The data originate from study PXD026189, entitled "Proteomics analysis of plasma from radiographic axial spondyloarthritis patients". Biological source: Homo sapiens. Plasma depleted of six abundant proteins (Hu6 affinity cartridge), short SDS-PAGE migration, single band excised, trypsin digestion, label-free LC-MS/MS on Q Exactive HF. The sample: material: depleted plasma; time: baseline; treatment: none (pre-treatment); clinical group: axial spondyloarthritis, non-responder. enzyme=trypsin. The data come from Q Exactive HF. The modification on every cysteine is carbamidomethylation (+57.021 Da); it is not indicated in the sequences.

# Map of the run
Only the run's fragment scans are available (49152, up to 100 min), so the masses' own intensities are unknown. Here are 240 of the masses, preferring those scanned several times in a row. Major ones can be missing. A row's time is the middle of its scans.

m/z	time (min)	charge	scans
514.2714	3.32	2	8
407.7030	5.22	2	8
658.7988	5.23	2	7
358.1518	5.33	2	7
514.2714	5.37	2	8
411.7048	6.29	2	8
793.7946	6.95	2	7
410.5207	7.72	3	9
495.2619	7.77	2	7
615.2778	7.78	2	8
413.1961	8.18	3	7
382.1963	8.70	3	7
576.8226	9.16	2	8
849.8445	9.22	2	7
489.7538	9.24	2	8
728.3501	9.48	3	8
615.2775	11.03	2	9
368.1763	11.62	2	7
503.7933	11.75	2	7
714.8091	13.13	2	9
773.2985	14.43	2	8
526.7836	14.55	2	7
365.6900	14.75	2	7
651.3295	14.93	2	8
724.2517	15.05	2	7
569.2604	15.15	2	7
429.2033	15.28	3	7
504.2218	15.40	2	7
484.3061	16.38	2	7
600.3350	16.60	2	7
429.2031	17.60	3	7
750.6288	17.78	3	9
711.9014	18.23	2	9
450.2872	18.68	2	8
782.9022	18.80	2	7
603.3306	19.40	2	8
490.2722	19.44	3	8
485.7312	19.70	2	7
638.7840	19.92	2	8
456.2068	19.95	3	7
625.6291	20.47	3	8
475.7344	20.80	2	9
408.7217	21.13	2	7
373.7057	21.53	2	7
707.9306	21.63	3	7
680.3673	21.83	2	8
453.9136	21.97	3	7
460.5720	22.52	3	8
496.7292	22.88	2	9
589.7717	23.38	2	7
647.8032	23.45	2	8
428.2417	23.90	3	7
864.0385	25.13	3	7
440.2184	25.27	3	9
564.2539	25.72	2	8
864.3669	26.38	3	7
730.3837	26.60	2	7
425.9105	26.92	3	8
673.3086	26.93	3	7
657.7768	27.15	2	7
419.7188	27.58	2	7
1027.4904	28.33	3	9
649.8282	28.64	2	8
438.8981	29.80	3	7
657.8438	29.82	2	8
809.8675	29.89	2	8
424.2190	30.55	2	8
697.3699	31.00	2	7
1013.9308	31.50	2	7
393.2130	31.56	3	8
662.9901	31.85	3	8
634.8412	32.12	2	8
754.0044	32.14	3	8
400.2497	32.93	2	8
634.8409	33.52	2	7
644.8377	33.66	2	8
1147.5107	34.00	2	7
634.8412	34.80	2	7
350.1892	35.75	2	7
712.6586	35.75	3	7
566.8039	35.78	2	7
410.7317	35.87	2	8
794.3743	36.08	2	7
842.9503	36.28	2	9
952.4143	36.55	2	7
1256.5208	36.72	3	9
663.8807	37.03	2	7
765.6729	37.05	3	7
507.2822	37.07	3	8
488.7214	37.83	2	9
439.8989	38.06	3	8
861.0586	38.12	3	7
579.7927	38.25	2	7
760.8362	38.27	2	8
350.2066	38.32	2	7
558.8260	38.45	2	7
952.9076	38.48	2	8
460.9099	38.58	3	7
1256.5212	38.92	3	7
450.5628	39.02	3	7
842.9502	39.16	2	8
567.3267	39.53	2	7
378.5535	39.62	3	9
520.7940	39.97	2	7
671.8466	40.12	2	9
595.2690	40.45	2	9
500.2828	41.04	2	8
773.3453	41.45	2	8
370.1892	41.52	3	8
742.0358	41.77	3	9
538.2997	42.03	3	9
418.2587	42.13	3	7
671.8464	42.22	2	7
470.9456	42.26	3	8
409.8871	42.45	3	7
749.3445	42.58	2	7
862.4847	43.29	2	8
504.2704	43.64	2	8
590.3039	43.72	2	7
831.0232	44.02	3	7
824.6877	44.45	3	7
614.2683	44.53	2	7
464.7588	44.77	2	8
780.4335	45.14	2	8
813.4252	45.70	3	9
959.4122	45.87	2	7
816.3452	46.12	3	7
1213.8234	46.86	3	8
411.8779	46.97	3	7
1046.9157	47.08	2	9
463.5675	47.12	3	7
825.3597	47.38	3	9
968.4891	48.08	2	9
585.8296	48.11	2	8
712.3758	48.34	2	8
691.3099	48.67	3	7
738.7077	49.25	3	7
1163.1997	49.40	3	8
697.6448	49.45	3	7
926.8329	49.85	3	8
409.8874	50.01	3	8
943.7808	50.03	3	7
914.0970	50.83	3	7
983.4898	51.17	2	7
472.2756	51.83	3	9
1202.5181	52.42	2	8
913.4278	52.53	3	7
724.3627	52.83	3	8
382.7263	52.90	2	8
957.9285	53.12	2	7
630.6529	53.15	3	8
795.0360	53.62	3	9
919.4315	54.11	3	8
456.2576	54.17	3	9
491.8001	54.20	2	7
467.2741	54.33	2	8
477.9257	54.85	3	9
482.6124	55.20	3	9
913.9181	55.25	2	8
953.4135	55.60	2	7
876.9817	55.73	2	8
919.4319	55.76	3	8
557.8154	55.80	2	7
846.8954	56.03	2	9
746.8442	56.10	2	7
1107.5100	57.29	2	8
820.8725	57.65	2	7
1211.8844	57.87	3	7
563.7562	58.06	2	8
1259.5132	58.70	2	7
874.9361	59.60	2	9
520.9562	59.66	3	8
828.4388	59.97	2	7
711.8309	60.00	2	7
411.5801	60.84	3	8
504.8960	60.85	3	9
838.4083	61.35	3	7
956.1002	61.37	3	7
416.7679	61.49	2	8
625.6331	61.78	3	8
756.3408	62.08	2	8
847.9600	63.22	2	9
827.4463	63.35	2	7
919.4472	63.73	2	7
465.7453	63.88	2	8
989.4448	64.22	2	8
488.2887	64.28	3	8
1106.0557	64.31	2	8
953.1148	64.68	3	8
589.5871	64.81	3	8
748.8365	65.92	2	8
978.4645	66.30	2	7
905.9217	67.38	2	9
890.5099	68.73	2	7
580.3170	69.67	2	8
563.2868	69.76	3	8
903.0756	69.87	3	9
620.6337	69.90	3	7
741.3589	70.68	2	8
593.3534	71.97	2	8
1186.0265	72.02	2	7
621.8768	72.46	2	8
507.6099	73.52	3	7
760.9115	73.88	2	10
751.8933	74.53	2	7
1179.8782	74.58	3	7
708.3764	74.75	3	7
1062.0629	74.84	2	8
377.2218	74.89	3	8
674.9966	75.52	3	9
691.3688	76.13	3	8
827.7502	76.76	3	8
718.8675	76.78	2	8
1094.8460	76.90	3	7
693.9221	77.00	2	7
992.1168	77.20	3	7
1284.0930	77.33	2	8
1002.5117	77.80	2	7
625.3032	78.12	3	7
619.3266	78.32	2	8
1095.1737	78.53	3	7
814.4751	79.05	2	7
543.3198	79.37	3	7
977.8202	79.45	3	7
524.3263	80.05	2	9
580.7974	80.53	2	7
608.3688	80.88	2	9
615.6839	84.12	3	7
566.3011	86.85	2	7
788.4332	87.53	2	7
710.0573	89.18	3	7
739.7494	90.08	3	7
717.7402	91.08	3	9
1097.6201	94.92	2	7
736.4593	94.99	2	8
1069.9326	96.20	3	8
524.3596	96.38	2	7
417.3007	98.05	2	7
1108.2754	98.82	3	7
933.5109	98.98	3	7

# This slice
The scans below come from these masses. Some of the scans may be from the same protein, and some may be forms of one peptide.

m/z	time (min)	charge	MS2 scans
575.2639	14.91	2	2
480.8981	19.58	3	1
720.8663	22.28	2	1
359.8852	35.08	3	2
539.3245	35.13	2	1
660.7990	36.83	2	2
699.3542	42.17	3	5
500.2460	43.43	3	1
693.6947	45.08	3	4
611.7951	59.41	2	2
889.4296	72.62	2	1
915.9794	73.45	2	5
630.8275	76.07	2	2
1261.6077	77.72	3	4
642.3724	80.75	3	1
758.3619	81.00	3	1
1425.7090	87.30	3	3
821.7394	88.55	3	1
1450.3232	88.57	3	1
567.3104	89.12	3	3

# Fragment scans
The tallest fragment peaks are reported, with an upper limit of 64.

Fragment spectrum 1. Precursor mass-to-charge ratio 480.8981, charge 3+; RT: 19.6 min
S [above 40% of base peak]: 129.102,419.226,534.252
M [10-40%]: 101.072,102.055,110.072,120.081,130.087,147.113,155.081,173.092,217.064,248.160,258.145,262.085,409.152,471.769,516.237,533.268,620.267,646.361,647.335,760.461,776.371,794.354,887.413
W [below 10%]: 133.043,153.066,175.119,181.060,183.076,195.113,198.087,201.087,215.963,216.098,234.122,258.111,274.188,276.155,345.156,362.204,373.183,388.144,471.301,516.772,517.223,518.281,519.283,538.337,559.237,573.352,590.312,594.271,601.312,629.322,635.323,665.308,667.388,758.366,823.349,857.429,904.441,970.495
Peptide: M[Oxidation]NFKQELN[Deamidated]GNTK
Reliability: very high, 99%
Could also be: none
Peaks accounted for:
101.072 → immonium Q
102.055 → immonium E
120.081 → immonium F
129.102 → y1-H2O+
130.087 → y1-NH3+
147.113 → y1+
173.092 → y3-NH3++
198.087 → b2-CH4SO+
216.098 → NT internal
248.160 → y2+
258.111 → QE internal
262.085 → b2+
345.156 → b3-CH4SO+
362.204 → y3+
388.144 → N[Deamidated]GNT internal
409.152 → b3+
419.226 → y4+
516.237 → y5-H2O+
516.772 → y9++
517.223 → y5-NH3+
534.252 → y5+
590.312 → y10++
601.312 → b5-CH4SO+
629.322 → y6-H2O+
647.335 → y6+
665.308 → b5+
758.366 → y7-H2O+
776.371 → y7+
794.354 → b6+
887.413 → y8-NH3+
904.441 → y8+

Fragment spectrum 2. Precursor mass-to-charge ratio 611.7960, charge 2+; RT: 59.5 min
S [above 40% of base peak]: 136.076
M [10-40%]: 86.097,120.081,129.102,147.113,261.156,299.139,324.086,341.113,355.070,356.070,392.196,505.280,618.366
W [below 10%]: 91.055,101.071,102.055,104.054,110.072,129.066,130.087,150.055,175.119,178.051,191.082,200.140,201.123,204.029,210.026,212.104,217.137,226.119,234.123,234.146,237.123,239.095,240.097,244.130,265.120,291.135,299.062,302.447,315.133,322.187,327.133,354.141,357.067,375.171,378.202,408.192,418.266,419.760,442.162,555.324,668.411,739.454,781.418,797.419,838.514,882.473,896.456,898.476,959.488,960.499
Peptide: no reliable match

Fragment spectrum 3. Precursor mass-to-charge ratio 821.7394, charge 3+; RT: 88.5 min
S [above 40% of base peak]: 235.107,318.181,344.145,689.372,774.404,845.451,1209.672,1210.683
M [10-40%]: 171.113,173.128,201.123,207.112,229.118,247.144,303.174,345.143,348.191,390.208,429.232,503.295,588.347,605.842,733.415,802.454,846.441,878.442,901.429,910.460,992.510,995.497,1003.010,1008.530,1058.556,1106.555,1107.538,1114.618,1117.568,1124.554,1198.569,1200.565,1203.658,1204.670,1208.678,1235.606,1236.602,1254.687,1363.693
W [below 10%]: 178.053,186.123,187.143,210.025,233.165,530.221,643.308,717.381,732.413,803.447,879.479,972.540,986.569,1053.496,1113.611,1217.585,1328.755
Peptide: IDDIWN[Deamidated]LEVKENFAGEATLQR with an M+1 precursor
Reliability: high, 90%
Could also be: none
Peaks accounted for:
201.123 → a2+
229.118 → b2+
303.174 → y2+
344.145 → b3+
530.221 → DDIW internal
588.347 → y5+
643.308 → b5+
717.381 → y6+
774.404 → y7+
845.451 → y8+
910.460 → y16++
992.510 → y9+
1106.555 → y10+
1117.568 → y19++
1217.585 → y11-H2O+
1235.606 → y11+
1236.602 → y11+ isotope
1363.693 → y12+

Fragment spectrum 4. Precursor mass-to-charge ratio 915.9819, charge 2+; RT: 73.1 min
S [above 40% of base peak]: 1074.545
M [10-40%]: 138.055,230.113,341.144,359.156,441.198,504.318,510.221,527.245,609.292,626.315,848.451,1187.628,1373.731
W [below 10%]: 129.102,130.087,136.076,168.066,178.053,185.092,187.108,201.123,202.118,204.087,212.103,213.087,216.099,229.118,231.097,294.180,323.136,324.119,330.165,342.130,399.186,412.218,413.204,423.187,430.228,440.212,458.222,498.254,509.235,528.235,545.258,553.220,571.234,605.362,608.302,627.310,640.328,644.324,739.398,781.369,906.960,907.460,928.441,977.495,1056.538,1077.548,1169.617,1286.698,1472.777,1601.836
Peptide: QTQ[Deamidated]VSVLPEGGETPLFK
Reliability: very high, 98%
Could also be: none
Peaks accounted for:
129.102 → y1-H2O+
130.087 → y1-NH3+
187.108 → VS internal
201.123 → Q[Deamidated]V-CO internal
202.118 → a2+
212.103 → b2-H2O+
213.087 → b2-NH3+
229.118 → Q[Deamidated]V internal
230.113 → b2+
231.097 → TQ[Deamidated] internal
294.180 → y2+
330.165 → TQ[Deamidated]V internal
341.144 → b3-H2O+
342.130 → b3-NH3+
359.156 → b3+
430.228 → a4+
440.212 → b4-H2O+
441.198 → b4-NH3+
458.222 → b4+
504.318 → y4+
527.245 → b5-H2O+
545.258 → b5+
571.234 → PEGGET internal
605.362 → y5+
626.315 → b6-H2O+
644.324 → b6+
739.398 → b7-H2O+
848.451 → y8+
907.460 → precursor-NH3++
977.495 → y9+
1056.538 → y10-H2O+
1074.545 → y10+
1169.617 → y11-H2O+
1187.628 → y11+
1286.698 → y12+
1373.731 → y13+
1601.836 → y15+

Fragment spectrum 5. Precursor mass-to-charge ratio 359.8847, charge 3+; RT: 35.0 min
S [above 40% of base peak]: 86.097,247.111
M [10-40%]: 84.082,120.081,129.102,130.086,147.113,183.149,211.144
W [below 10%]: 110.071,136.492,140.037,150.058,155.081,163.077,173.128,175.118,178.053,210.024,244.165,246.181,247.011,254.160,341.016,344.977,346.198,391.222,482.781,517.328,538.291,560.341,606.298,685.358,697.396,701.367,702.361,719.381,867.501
Peptide: LPGLHNSLVK
Reliability: very high, 99%
Could also be: none
Peaks accounted for:
84.082 → immonium K-NH3
86.097 → immonium L/I
110.071 → immonium H
129.102 → y1-H2O+
130.086 → y1-NH3+
147.113 → y1+
183.149 → a2+
211.144 → b2+
246.181 → y2+
482.781 → y9++
560.341 → y5+
606.298 → PGLHNS internal
697.396 → y6+
701.367 → b7-H2O+
702.361 → b7-NH3+
719.381 → b7+
867.501 → y8+

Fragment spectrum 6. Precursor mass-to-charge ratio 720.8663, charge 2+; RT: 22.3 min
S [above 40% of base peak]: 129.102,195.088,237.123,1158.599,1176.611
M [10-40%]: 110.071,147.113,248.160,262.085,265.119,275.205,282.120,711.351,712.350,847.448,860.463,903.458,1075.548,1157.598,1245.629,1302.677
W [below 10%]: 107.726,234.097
Peptide: TYTSQEDLVEKK
Reliability: high, 90%
Could also be: none
Peaks accounted for:
129.102 → y1-H2O+
147.113 → y1+
237.123 → a2+
265.119 → b2+
275.205 → y2+
712.350 → precursor-NH3++
860.463 → y7+
1075.548 → y9+
1158.599 → y10-H2O+
1176.611 → y10+

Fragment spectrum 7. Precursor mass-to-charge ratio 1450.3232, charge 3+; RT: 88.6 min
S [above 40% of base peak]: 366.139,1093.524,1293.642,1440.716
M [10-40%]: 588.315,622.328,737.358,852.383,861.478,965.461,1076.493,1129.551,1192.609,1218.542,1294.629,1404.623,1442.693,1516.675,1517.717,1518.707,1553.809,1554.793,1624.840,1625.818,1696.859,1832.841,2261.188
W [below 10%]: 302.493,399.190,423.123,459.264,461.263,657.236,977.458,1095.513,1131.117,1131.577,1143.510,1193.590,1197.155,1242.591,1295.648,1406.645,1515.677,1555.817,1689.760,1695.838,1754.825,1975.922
Peptide: NGNLQYDLHYWLGN[Deamidated]ECSQDESGAAAIFTVQLDDYLNGR with an M+1 precursor
Reliability: high, 85%
Could also be: none
Peaks accounted for:
459.264 → y4+
622.328 → y5+
737.358 → y6+
852.383 → y7+
965.461 → y8+
1076.493 → y9-NH3+
1093.524 → y9+
1192.609 → y10+
1218.542 → b10+
1293.642 → y11+
1404.623 → b11+
1440.716 → y12+
1517.717 → b12+
1553.809 → y13+
1624.840 → y14+
1689.760 → b14+
1695.838 → y15+

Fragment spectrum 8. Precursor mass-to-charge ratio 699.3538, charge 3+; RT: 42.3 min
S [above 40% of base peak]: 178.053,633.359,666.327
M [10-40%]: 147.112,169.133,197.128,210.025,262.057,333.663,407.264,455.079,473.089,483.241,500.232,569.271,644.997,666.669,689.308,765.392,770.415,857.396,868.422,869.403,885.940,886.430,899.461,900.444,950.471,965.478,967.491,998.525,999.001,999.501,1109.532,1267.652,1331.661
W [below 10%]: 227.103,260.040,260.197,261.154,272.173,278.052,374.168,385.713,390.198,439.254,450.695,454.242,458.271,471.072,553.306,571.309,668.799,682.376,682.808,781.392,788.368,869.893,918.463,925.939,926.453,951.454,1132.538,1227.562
Peptide: VPEARPN[Deamidated]SM[Oxidation]VVEHPEFLK
Reliability: very high, 98%
Could also be: none
Peaks accounted for:
147.112 → y1+
169.133 → a2+
197.128 → b2+
260.197 → y2+
374.168 → PEF internal
385.713 → y6++
407.264 → y3+
454.242 → PEAR internal
500.232 → b9++
553.306 → b5+
633.359 → y5+
666.327 → y11++
765.392 → b7+
770.415 → y6+
885.940 → y15++
899.461 → y7+
918.463 → y16-CH4SO++
950.471 → y16++
998.525 → y8+
999.001 → y17++
999.501 → y17++ isotope
1331.661 → y11+

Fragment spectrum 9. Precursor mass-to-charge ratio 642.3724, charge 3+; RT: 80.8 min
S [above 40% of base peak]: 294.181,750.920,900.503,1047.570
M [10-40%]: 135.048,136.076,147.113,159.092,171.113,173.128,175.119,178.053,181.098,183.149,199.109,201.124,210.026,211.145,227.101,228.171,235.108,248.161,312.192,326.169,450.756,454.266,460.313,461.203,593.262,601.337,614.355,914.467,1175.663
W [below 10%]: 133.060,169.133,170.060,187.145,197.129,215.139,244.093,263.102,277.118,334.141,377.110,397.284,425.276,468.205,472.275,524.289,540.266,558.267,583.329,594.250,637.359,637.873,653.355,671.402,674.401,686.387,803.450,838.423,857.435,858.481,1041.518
Peptide: LPTLPEVKFPEVDVLTK
Reliability: very high, 99%
Could also be: none
Peaks accounted for:
147.113 → y1+
171.113 → PT-CO internal
181.098 → PT-H2O internal
183.149 → a2+
187.145 → TL-CO internal
197.129 → TL-H2O internal
199.109 → PT internal
211.145 → b2+
215.139 → TL internal
227.101 → PE internal
228.171 → VK internal
248.161 → y2+
294.181 → b3-H2O+
312.192 → b3+
326.169 → PEV internal
397.284 → a4+
425.276 → b4+
450.756 → y8++
454.266 → PEVK internal
460.313 → y4+
524.289 → y9++
540.266 → PEVDV internal
601.337 → PEVKF internal
637.359 → PTLPEV internal
637.873 → y11++
653.355 → PEVDVL internal
674.401 → y6+
750.920 → y13++
803.450 → y7+
900.503 → y8+
1047.570 → y9+
1175.663 → y10+

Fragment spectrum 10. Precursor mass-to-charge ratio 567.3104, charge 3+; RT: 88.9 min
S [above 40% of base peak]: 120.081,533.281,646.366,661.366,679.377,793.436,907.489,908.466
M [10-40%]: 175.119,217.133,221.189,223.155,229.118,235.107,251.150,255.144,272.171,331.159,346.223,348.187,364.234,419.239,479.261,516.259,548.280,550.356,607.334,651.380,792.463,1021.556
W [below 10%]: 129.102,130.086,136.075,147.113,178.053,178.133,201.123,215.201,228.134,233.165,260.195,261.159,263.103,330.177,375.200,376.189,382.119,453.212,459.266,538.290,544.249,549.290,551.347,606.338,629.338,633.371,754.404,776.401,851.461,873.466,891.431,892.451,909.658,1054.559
Peptide: HLIDSLIDFLNFPR
Reliability: very high, 99%
Could also be: none
Peaks accounted for:
120.081 → immonium F
175.119 → y1+
201.123 → SL internal
223.155 → a2+
228.134 → LN internal
229.118 → ID internal
233.165 → FL-CO internal
235.107 → DF-CO internal
251.150 → b2+
255.144 → y2-NH3+
261.159 → FL internal
263.103 → DF internal
272.171 → y2+
346.223 → b3-H2O+
364.234 → b3+
375.200 → FLN internal
376.189 → IDF internal
419.239 → y3+
479.261 → b4+
516.259 → y4-NH3+
533.281 → y4+
548.280 → b5-H2O+
629.338 → y5-NH3+
646.366 → y5+
651.380 → a6+
661.366 → b6-H2O+
679.377 → b6+
754.404 → b13-H2O++
776.401 → y6-NH3+
792.463 → b7+
793.436 → y6+
891.431 → y7-NH3+
907.489 → b8+
908.466 → y7+
1021.556 → y8+
1054.559 → b9+

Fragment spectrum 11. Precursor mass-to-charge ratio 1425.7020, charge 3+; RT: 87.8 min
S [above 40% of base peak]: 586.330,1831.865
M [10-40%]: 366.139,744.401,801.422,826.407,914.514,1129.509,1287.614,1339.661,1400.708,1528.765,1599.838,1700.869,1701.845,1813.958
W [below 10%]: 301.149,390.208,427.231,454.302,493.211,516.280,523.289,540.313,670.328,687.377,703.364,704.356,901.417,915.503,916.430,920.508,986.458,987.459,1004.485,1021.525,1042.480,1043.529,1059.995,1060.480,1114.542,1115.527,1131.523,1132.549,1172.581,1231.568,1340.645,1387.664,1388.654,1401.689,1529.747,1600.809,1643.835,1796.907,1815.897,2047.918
Peptide: QGQIIYN[Deamidated]WQGAQSTQDEVAASAILTAQLDEELGGTPVQSR with an M+1 precursor
Reliability: high, 85%
Could also be: none
Peaks accounted for:
301.149 → TAQ internal
390.208 → y3+
427.231 → b4+
523.289 → b5-NH3+
540.313 → b5+
586.330 → y5+
687.377 → y6+
703.364 → b6+
744.401 → y7+
801.422 → y8+
914.514 → y9+
986.458 → b8-H2O+
987.459 → b8-NH3+
1004.485 → b8+
1043.529 → y10+
1114.542 → b9-H2O+
1115.527 → b9-NH3+
1132.549 → b9+
1172.581 → y11+
1287.614 → y12+
1388.654 → b12+
1400.708 → y13+
1528.765 → y14+
1700.869 → y16+
1796.907 → y17-NH3+
1813.958 → y17+
2047.918 → b18+

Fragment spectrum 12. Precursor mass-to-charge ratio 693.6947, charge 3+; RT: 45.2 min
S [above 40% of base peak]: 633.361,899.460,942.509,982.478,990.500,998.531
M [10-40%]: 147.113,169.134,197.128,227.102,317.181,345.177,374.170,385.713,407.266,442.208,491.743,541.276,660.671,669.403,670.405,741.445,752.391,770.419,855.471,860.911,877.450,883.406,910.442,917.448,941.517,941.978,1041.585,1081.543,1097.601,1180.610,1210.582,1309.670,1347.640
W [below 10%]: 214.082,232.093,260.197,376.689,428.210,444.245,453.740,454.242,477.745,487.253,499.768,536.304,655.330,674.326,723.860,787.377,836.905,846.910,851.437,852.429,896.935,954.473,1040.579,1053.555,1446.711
Against scan 8, this peptide measures about 16.98 Da lighter. Shared peaks include that scan's y1+, y2+, y3+, y5+, y6+, y6++, y7+ and y8+. Moved by the same mass, divided by the ion's charge: scan 8's b9++ to 491.743, y15++ to 877.450, y16++ to 941.978, y17++ to 990.500.
Peptide: VPEARPNSMVVEHPEFLK
Reliability: very high, 99%
Could also be: none
Peaks accounted for:
147.113 → y1+
169.134 → a2+
197.128 → b2+
227.102 → PE internal
260.197 → y2+
317.181 → y5++
374.170 → PEF internal
385.713 → y6++
407.266 → y3+
454.242 → PEAR internal
487.253 → PEFL internal
491.743 → b9++
499.768 → y8++
536.304 → y4+
541.276 → b10++
633.361 → y5+
655.330 → b12++
660.671 → y17+++
723.860 → b13++
770.419 → y6+
836.905 → b15++
851.437 → b8+
877.450 → y15++
899.460 → y7+
910.442 → b16++
941.978 → y16++
982.478 → b9+
990.500 → y17++
998.531 → y8+
1053.555 → a10+
1081.543 → b10+
1097.601 → y9+
1180.610 → b11+
1446.711 → b13+

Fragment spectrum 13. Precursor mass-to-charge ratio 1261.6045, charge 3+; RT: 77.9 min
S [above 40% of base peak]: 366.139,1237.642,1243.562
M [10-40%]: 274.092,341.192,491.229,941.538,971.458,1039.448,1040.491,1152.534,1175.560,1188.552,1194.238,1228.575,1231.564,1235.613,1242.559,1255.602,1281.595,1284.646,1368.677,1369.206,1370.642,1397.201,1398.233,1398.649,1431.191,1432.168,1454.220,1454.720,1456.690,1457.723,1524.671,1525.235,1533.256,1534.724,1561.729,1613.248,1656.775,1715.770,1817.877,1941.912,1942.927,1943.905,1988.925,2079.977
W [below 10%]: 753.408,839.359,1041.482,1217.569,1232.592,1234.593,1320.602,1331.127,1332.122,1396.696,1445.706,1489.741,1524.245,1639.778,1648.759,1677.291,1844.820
Peptide: VSNGAGTM[Oxidation]SVSLVADENPFAQGALKSEDCFILDHGK with an M+2 precursor
Reliability: high, 85%
Could also be: none
Peaks accounted for:
341.192 → y3+
971.458 → y8-H2O+
1188.552 → y21++
1281.595 → y23++
1320.602 → y11+
1331.127 → y24++
1431.191 → y26++
1524.245 → y28++
1534.724 → b16+
1639.778 → y30-NH3++
1648.759 → b17+
1817.877 → y16+

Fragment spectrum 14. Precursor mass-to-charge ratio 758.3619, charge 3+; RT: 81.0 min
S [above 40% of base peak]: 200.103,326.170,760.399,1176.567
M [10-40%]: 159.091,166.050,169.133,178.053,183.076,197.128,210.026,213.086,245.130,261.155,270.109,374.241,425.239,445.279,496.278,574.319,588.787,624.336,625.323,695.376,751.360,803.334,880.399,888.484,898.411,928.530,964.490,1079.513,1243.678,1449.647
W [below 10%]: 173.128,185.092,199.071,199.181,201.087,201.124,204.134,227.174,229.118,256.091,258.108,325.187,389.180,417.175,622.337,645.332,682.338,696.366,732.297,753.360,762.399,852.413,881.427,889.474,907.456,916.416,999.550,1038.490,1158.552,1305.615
Peptide: AQPVQ[Deamidated]VAEGSEPDGFWEALGGK
Reliability: high, 90%
Could also be: none
Peaks accounted for:
159.091 → immonium W
169.133 → PV-CO internal
183.076 → b2-NH3+
185.092 → PD-CO internal
197.128 → PV internal
200.103 → b2+
201.087 → AE internal
201.124 → VQ[Deamidated]-CO internal
204.134 → y2+
213.086 → PD internal
229.118 → VQ[Deamidated] internal
258.108 → AEG internal
261.155 → y3+
270.109 → PDG internal
325.187 → QPV internal
326.170 → PVQ[Deamidated] internal
374.241 → y4+
417.175 → PDGF internal
425.239 → PVQ[Deamidated]V internal
445.279 → y5+
496.278 → PVQ[Deamidated]VA internal
574.319 → y6+
588.787 → y11++
624.336 → b6+
695.376 → b7+
732.297 → PDGFWE internal
760.399 → y7+
881.427 → b9+
964.490 → y9+
1079.513 → y10+
1158.552 → y11-H2O+
1176.567 → y11+
1305.615 → y12+
1449.647 → y14+

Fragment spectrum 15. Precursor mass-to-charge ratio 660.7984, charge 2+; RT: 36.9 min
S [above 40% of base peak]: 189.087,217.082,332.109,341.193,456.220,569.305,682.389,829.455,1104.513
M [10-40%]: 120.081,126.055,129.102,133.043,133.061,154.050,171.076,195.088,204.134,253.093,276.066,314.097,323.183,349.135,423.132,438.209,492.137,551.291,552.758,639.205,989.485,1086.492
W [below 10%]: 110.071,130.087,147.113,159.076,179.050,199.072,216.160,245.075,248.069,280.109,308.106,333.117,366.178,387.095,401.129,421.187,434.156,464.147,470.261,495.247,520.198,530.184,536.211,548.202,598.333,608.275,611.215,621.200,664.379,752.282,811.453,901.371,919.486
Peptide: SEDCFILDHGK
Reliability: very high, 99%
Could also be: none
Peaks accounted for:
110.071 → immonium H
120.081 → immonium F
129.102 → y1-H2O+
130.087 → y1-NH3+
133.043 → immonium C(cam)
147.113 → y1+
189.087 → a2+
195.088 → HG internal
199.072 → b2-H2O+
204.134 → y2+
217.082 → b2+
245.075 → ED internal
248.069 → DC-CO internal
253.093 → DH internal
276.066 → DC internal
280.109 → CF-CO internal
308.106 → CF internal
314.097 → b3-H2O+
323.183 → y3-H2O+
332.109 → b3+
341.193 → y3+
366.178 → LDH internal
421.187 → CFI internal
423.132 → DCF internal
438.209 → y4-H2O+
456.220 → y4+
464.147 → a4+
492.137 → b4+
495.247 → y8++
551.291 → y5-H2O+
552.758 → y9++
569.305 → y5+
608.275 → y10-H2O++
611.215 → a5+
621.200 → b5-H2O+
639.205 → b5+
664.379 → y6-H2O+
682.389 → y6+
811.453 → y7-H2O+
829.455 → y7+
989.485 → y8+
1104.513 → y9+

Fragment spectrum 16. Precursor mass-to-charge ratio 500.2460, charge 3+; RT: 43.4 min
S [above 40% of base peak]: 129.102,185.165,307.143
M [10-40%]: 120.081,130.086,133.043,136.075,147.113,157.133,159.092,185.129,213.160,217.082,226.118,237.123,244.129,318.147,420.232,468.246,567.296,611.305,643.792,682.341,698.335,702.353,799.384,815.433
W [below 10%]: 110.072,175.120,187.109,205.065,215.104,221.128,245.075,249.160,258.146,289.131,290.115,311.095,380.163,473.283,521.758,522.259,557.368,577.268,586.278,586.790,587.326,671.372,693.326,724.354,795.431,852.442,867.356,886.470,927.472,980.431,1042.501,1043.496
Peptide: LVDQ[Deamidated]DKTMFICK
Reliability: very high, 98%
Could also be: none
Peaks accounted for:
120.081 → immonium F
129.102 → y1-H2O+
130.086 → y1-NH3+
133.043 → immonium C(cam)
147.113 → y1+
185.165 → a2+
187.109 → VD-CO internal
213.160 → b2+
215.104 → VD internal
217.082 → DQ[Deamidated]-CO internal
244.129 → DK internal
245.075 → DQ[Deamidated] internal
289.131 → y2-H2O+
290.115 → y2-NH3+
307.143 → y2+
380.163 → TMF internal
420.232 → y3+
521.758 → y8++
567.296 → y4+
577.268 → y9-H2O++
586.278 → y9++
643.792 → y10++
682.341 → b6-H2O+
693.326 → y11++
698.335 → y5+
799.384 → y6+
927.472 → y7+
1042.501 → y8+
1043.496 → y8+ isotope

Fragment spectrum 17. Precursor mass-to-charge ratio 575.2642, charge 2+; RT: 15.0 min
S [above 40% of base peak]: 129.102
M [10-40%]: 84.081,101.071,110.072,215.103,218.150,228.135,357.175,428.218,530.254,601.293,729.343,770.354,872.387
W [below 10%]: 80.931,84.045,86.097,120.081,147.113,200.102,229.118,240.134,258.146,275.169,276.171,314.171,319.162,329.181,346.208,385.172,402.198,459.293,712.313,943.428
Peptide: KESQQDNGDK with an M+1 precursor
Reliability: moderate, 70%
Could also be: none
Peaks accounted for:
84.045 → immonium E-H2O
84.081 → immonium K-NH3
101.071 → immonium Q
129.102 → y1-H2O+
147.113 → y1+
240.134 → b2-H2O+
258.146 → b2+
319.162 → y3+
601.293 → b5+

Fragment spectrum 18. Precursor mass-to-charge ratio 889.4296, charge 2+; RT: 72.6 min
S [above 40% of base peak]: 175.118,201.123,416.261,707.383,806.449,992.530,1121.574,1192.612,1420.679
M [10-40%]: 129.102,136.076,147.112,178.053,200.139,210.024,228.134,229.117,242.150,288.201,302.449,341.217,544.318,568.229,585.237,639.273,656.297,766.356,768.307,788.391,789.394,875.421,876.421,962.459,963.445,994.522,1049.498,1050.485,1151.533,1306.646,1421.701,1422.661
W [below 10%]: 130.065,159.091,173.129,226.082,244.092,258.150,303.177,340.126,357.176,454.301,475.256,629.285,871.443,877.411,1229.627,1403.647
Peptide: NLQ[Deamidated]NNAEWVYQGAIR with an M+1 precursor
Reliability: low, 55%
Could also be: N[Deamidated]LQN[Deamidated]NAEWVYQGAIR (very low, 20%); NLQN[Deamidated]NAEWVYQGAIR with an M+1 precursor (very low, 10%)
Peaks accounted for, assuming the first:
136.076 → immonium Y
159.091 → immonium W
175.118 → y1+
200.139 → a2+
228.134 → b2+
242.150 → GAI internal
244.092 → Q[Deamidated]N internal
288.201 → y2+
357.176 → b3+
416.261 → y4+
544.318 → y5+
568.229 → b5-NH3+
639.273 → b6-NH3+
656.297 → b6+
707.383 → y6+
766.356 → y13-H2O++
768.307 → b7-NH3+
806.449 → y7+
992.530 → y8+
1121.574 → y9+
1192.612 → y10+
1306.646 → y11+
1403.647 → y12-NH3+
1420.679 → y12+

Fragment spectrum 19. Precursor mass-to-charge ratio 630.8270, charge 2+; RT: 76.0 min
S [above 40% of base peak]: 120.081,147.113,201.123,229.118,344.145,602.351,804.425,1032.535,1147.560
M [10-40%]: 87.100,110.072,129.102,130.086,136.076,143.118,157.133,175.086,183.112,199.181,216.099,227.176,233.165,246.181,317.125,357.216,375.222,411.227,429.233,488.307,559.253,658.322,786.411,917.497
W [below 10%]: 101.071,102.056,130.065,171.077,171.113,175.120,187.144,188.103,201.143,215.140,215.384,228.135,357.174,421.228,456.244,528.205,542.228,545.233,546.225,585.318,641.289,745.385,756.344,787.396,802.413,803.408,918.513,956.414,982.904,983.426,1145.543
Peptide: IDDIW[Oxidation]NLEVK
Reliability: high, 90%
Could also be: none
Peaks accounted for:
102.056 → immonium E
129.102 → y1-H2O+
130.086 → y1-NH3+
147.113 → y1+
201.123 → a2+
228.135 → NL internal
229.118 → b2+
246.181 → y2+
317.125 → W[Oxidation]N internal
344.145 → b3+
357.174 → NLE internal
357.216 → y3-H2O+
375.222 → y3+
456.244 → NLEV internal
488.307 → y4+
545.233 → DIW[Oxidation]N internal
559.253 → W[Oxidation]NLE internal
585.318 → y5-NH3+
602.351 → y5+
641.289 → b5-H2O+
786.411 → y6-H2O+
787.396 → y6-NH3+
804.425 → y6+
1032.535 → y8+
1147.560 → y9+

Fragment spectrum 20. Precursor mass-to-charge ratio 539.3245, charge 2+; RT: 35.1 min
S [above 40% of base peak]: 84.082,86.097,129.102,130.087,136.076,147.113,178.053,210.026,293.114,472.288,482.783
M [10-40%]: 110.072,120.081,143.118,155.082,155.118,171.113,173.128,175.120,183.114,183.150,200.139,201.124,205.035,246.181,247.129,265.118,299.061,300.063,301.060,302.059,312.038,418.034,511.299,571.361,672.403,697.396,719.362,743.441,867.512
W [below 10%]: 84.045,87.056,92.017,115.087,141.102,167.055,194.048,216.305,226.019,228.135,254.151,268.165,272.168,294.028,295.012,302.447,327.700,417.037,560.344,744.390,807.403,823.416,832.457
Same neutral mass as scan 5, at another charge and at about the same time. The peaks in common include that scan's y1+, y2+, y5+, y6+, y8+ and y9++.
Peptide: LPGLHNSLVK
Reliability: very high, 99%
Could also be: none
Peaks accounted for:
84.082 → immonium K-NH3
86.097 → immonium L/I
87.056 → immonium N
110.072 → immonium H
129.102 → y1-H2O+
130.087 → y1-NH3+
147.113 → y1+
183.150 → a2+
246.181 → y2+
268.165 → b3+
482.783 → y9++
560.344 → y5+
697.396 → y6+
832.457 → b8+
867.512 → y8+

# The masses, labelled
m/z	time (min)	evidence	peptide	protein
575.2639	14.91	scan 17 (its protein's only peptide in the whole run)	KESQQDNGDK with an M+1 precursor (uncertain)	STAR, if the peptide is right (rests on one peptide)
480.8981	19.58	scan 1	M[Oxidation]NFKQELN[Deamidated]GNTK	APOB
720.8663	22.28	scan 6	TYTSQEDLVEKK	CFI
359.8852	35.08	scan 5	LPGLHNSLVK	VWF
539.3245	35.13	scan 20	LPGLHNSLVK	VWF
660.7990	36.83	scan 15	SEDCFILDHGK	GSN
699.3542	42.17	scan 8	VPEARPN[Deamidated]SM[Oxidation]VVEHPEFLK	GSN
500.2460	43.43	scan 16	LVDQ[Deamidated]DKTMFICK	CFI
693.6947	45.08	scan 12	VPEARPNSMVVEHPEFLK	GSN
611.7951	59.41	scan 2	no label	-
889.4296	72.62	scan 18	NLQ[Deamidated]NNAEWVYQGAIR with an M+1 precursor (modification uncertain)	APOB
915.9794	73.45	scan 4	QTQ[Deamidated]VSVLPEGGETPLFK	GSN
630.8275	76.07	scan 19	IDDIW[Oxidation]NLEVK	APOB
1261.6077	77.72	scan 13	VSNGAGTM[Oxidation]SVSLVADENPFAQGALKSEDCFILDHGK with an M+2 precursor	GSN
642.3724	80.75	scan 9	LPTLPEVKFPEVDVLTK	APOB
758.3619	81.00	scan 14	AQPVQ[Deamidated]VAEGSEPDGFWEALGGK	GSN
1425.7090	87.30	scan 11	QGQIIYN[Deamidated]WQGAQSTQDEVAASAILTAQLDEELGGTPVQSR with an M+1 precursor	GSN
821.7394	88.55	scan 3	IDDIWN[Deamidated]LEVKENFAGEATLQR with an M+1 precursor	APOB
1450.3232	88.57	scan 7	NGNLQYDLHYWLGN[Deamidated]ECSQDESGAAAIFTVQLDDYLNGR with an M+1 precursor	GSN
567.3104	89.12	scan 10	HLIDSLIDFLNFPR	APOB

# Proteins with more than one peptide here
- Scans 1, 3, 9, 10, 18 and 19: 6 peptides of Apolipoprotein B-100 (APOB, P04114). These scans cover residues 3438-3449, 3538-3558, 3783-3799, 4107-4121 and 4188-4201 of its 4563 residues.
- Scans 4, 7, 8, 11, 12, 13, 14 and 15: 7 peptides of Gelsolin (GSN, P06396). These scans cover residues 44-61, 105-142, 303-338, 374-390, 486-525 and 627-648 of its 782 residues.
- Scans 6 and 16: 2 peptides of Complement factor I (CFI, P05156). These scans cover residues 21-32 and 131-142 of its 583 residues.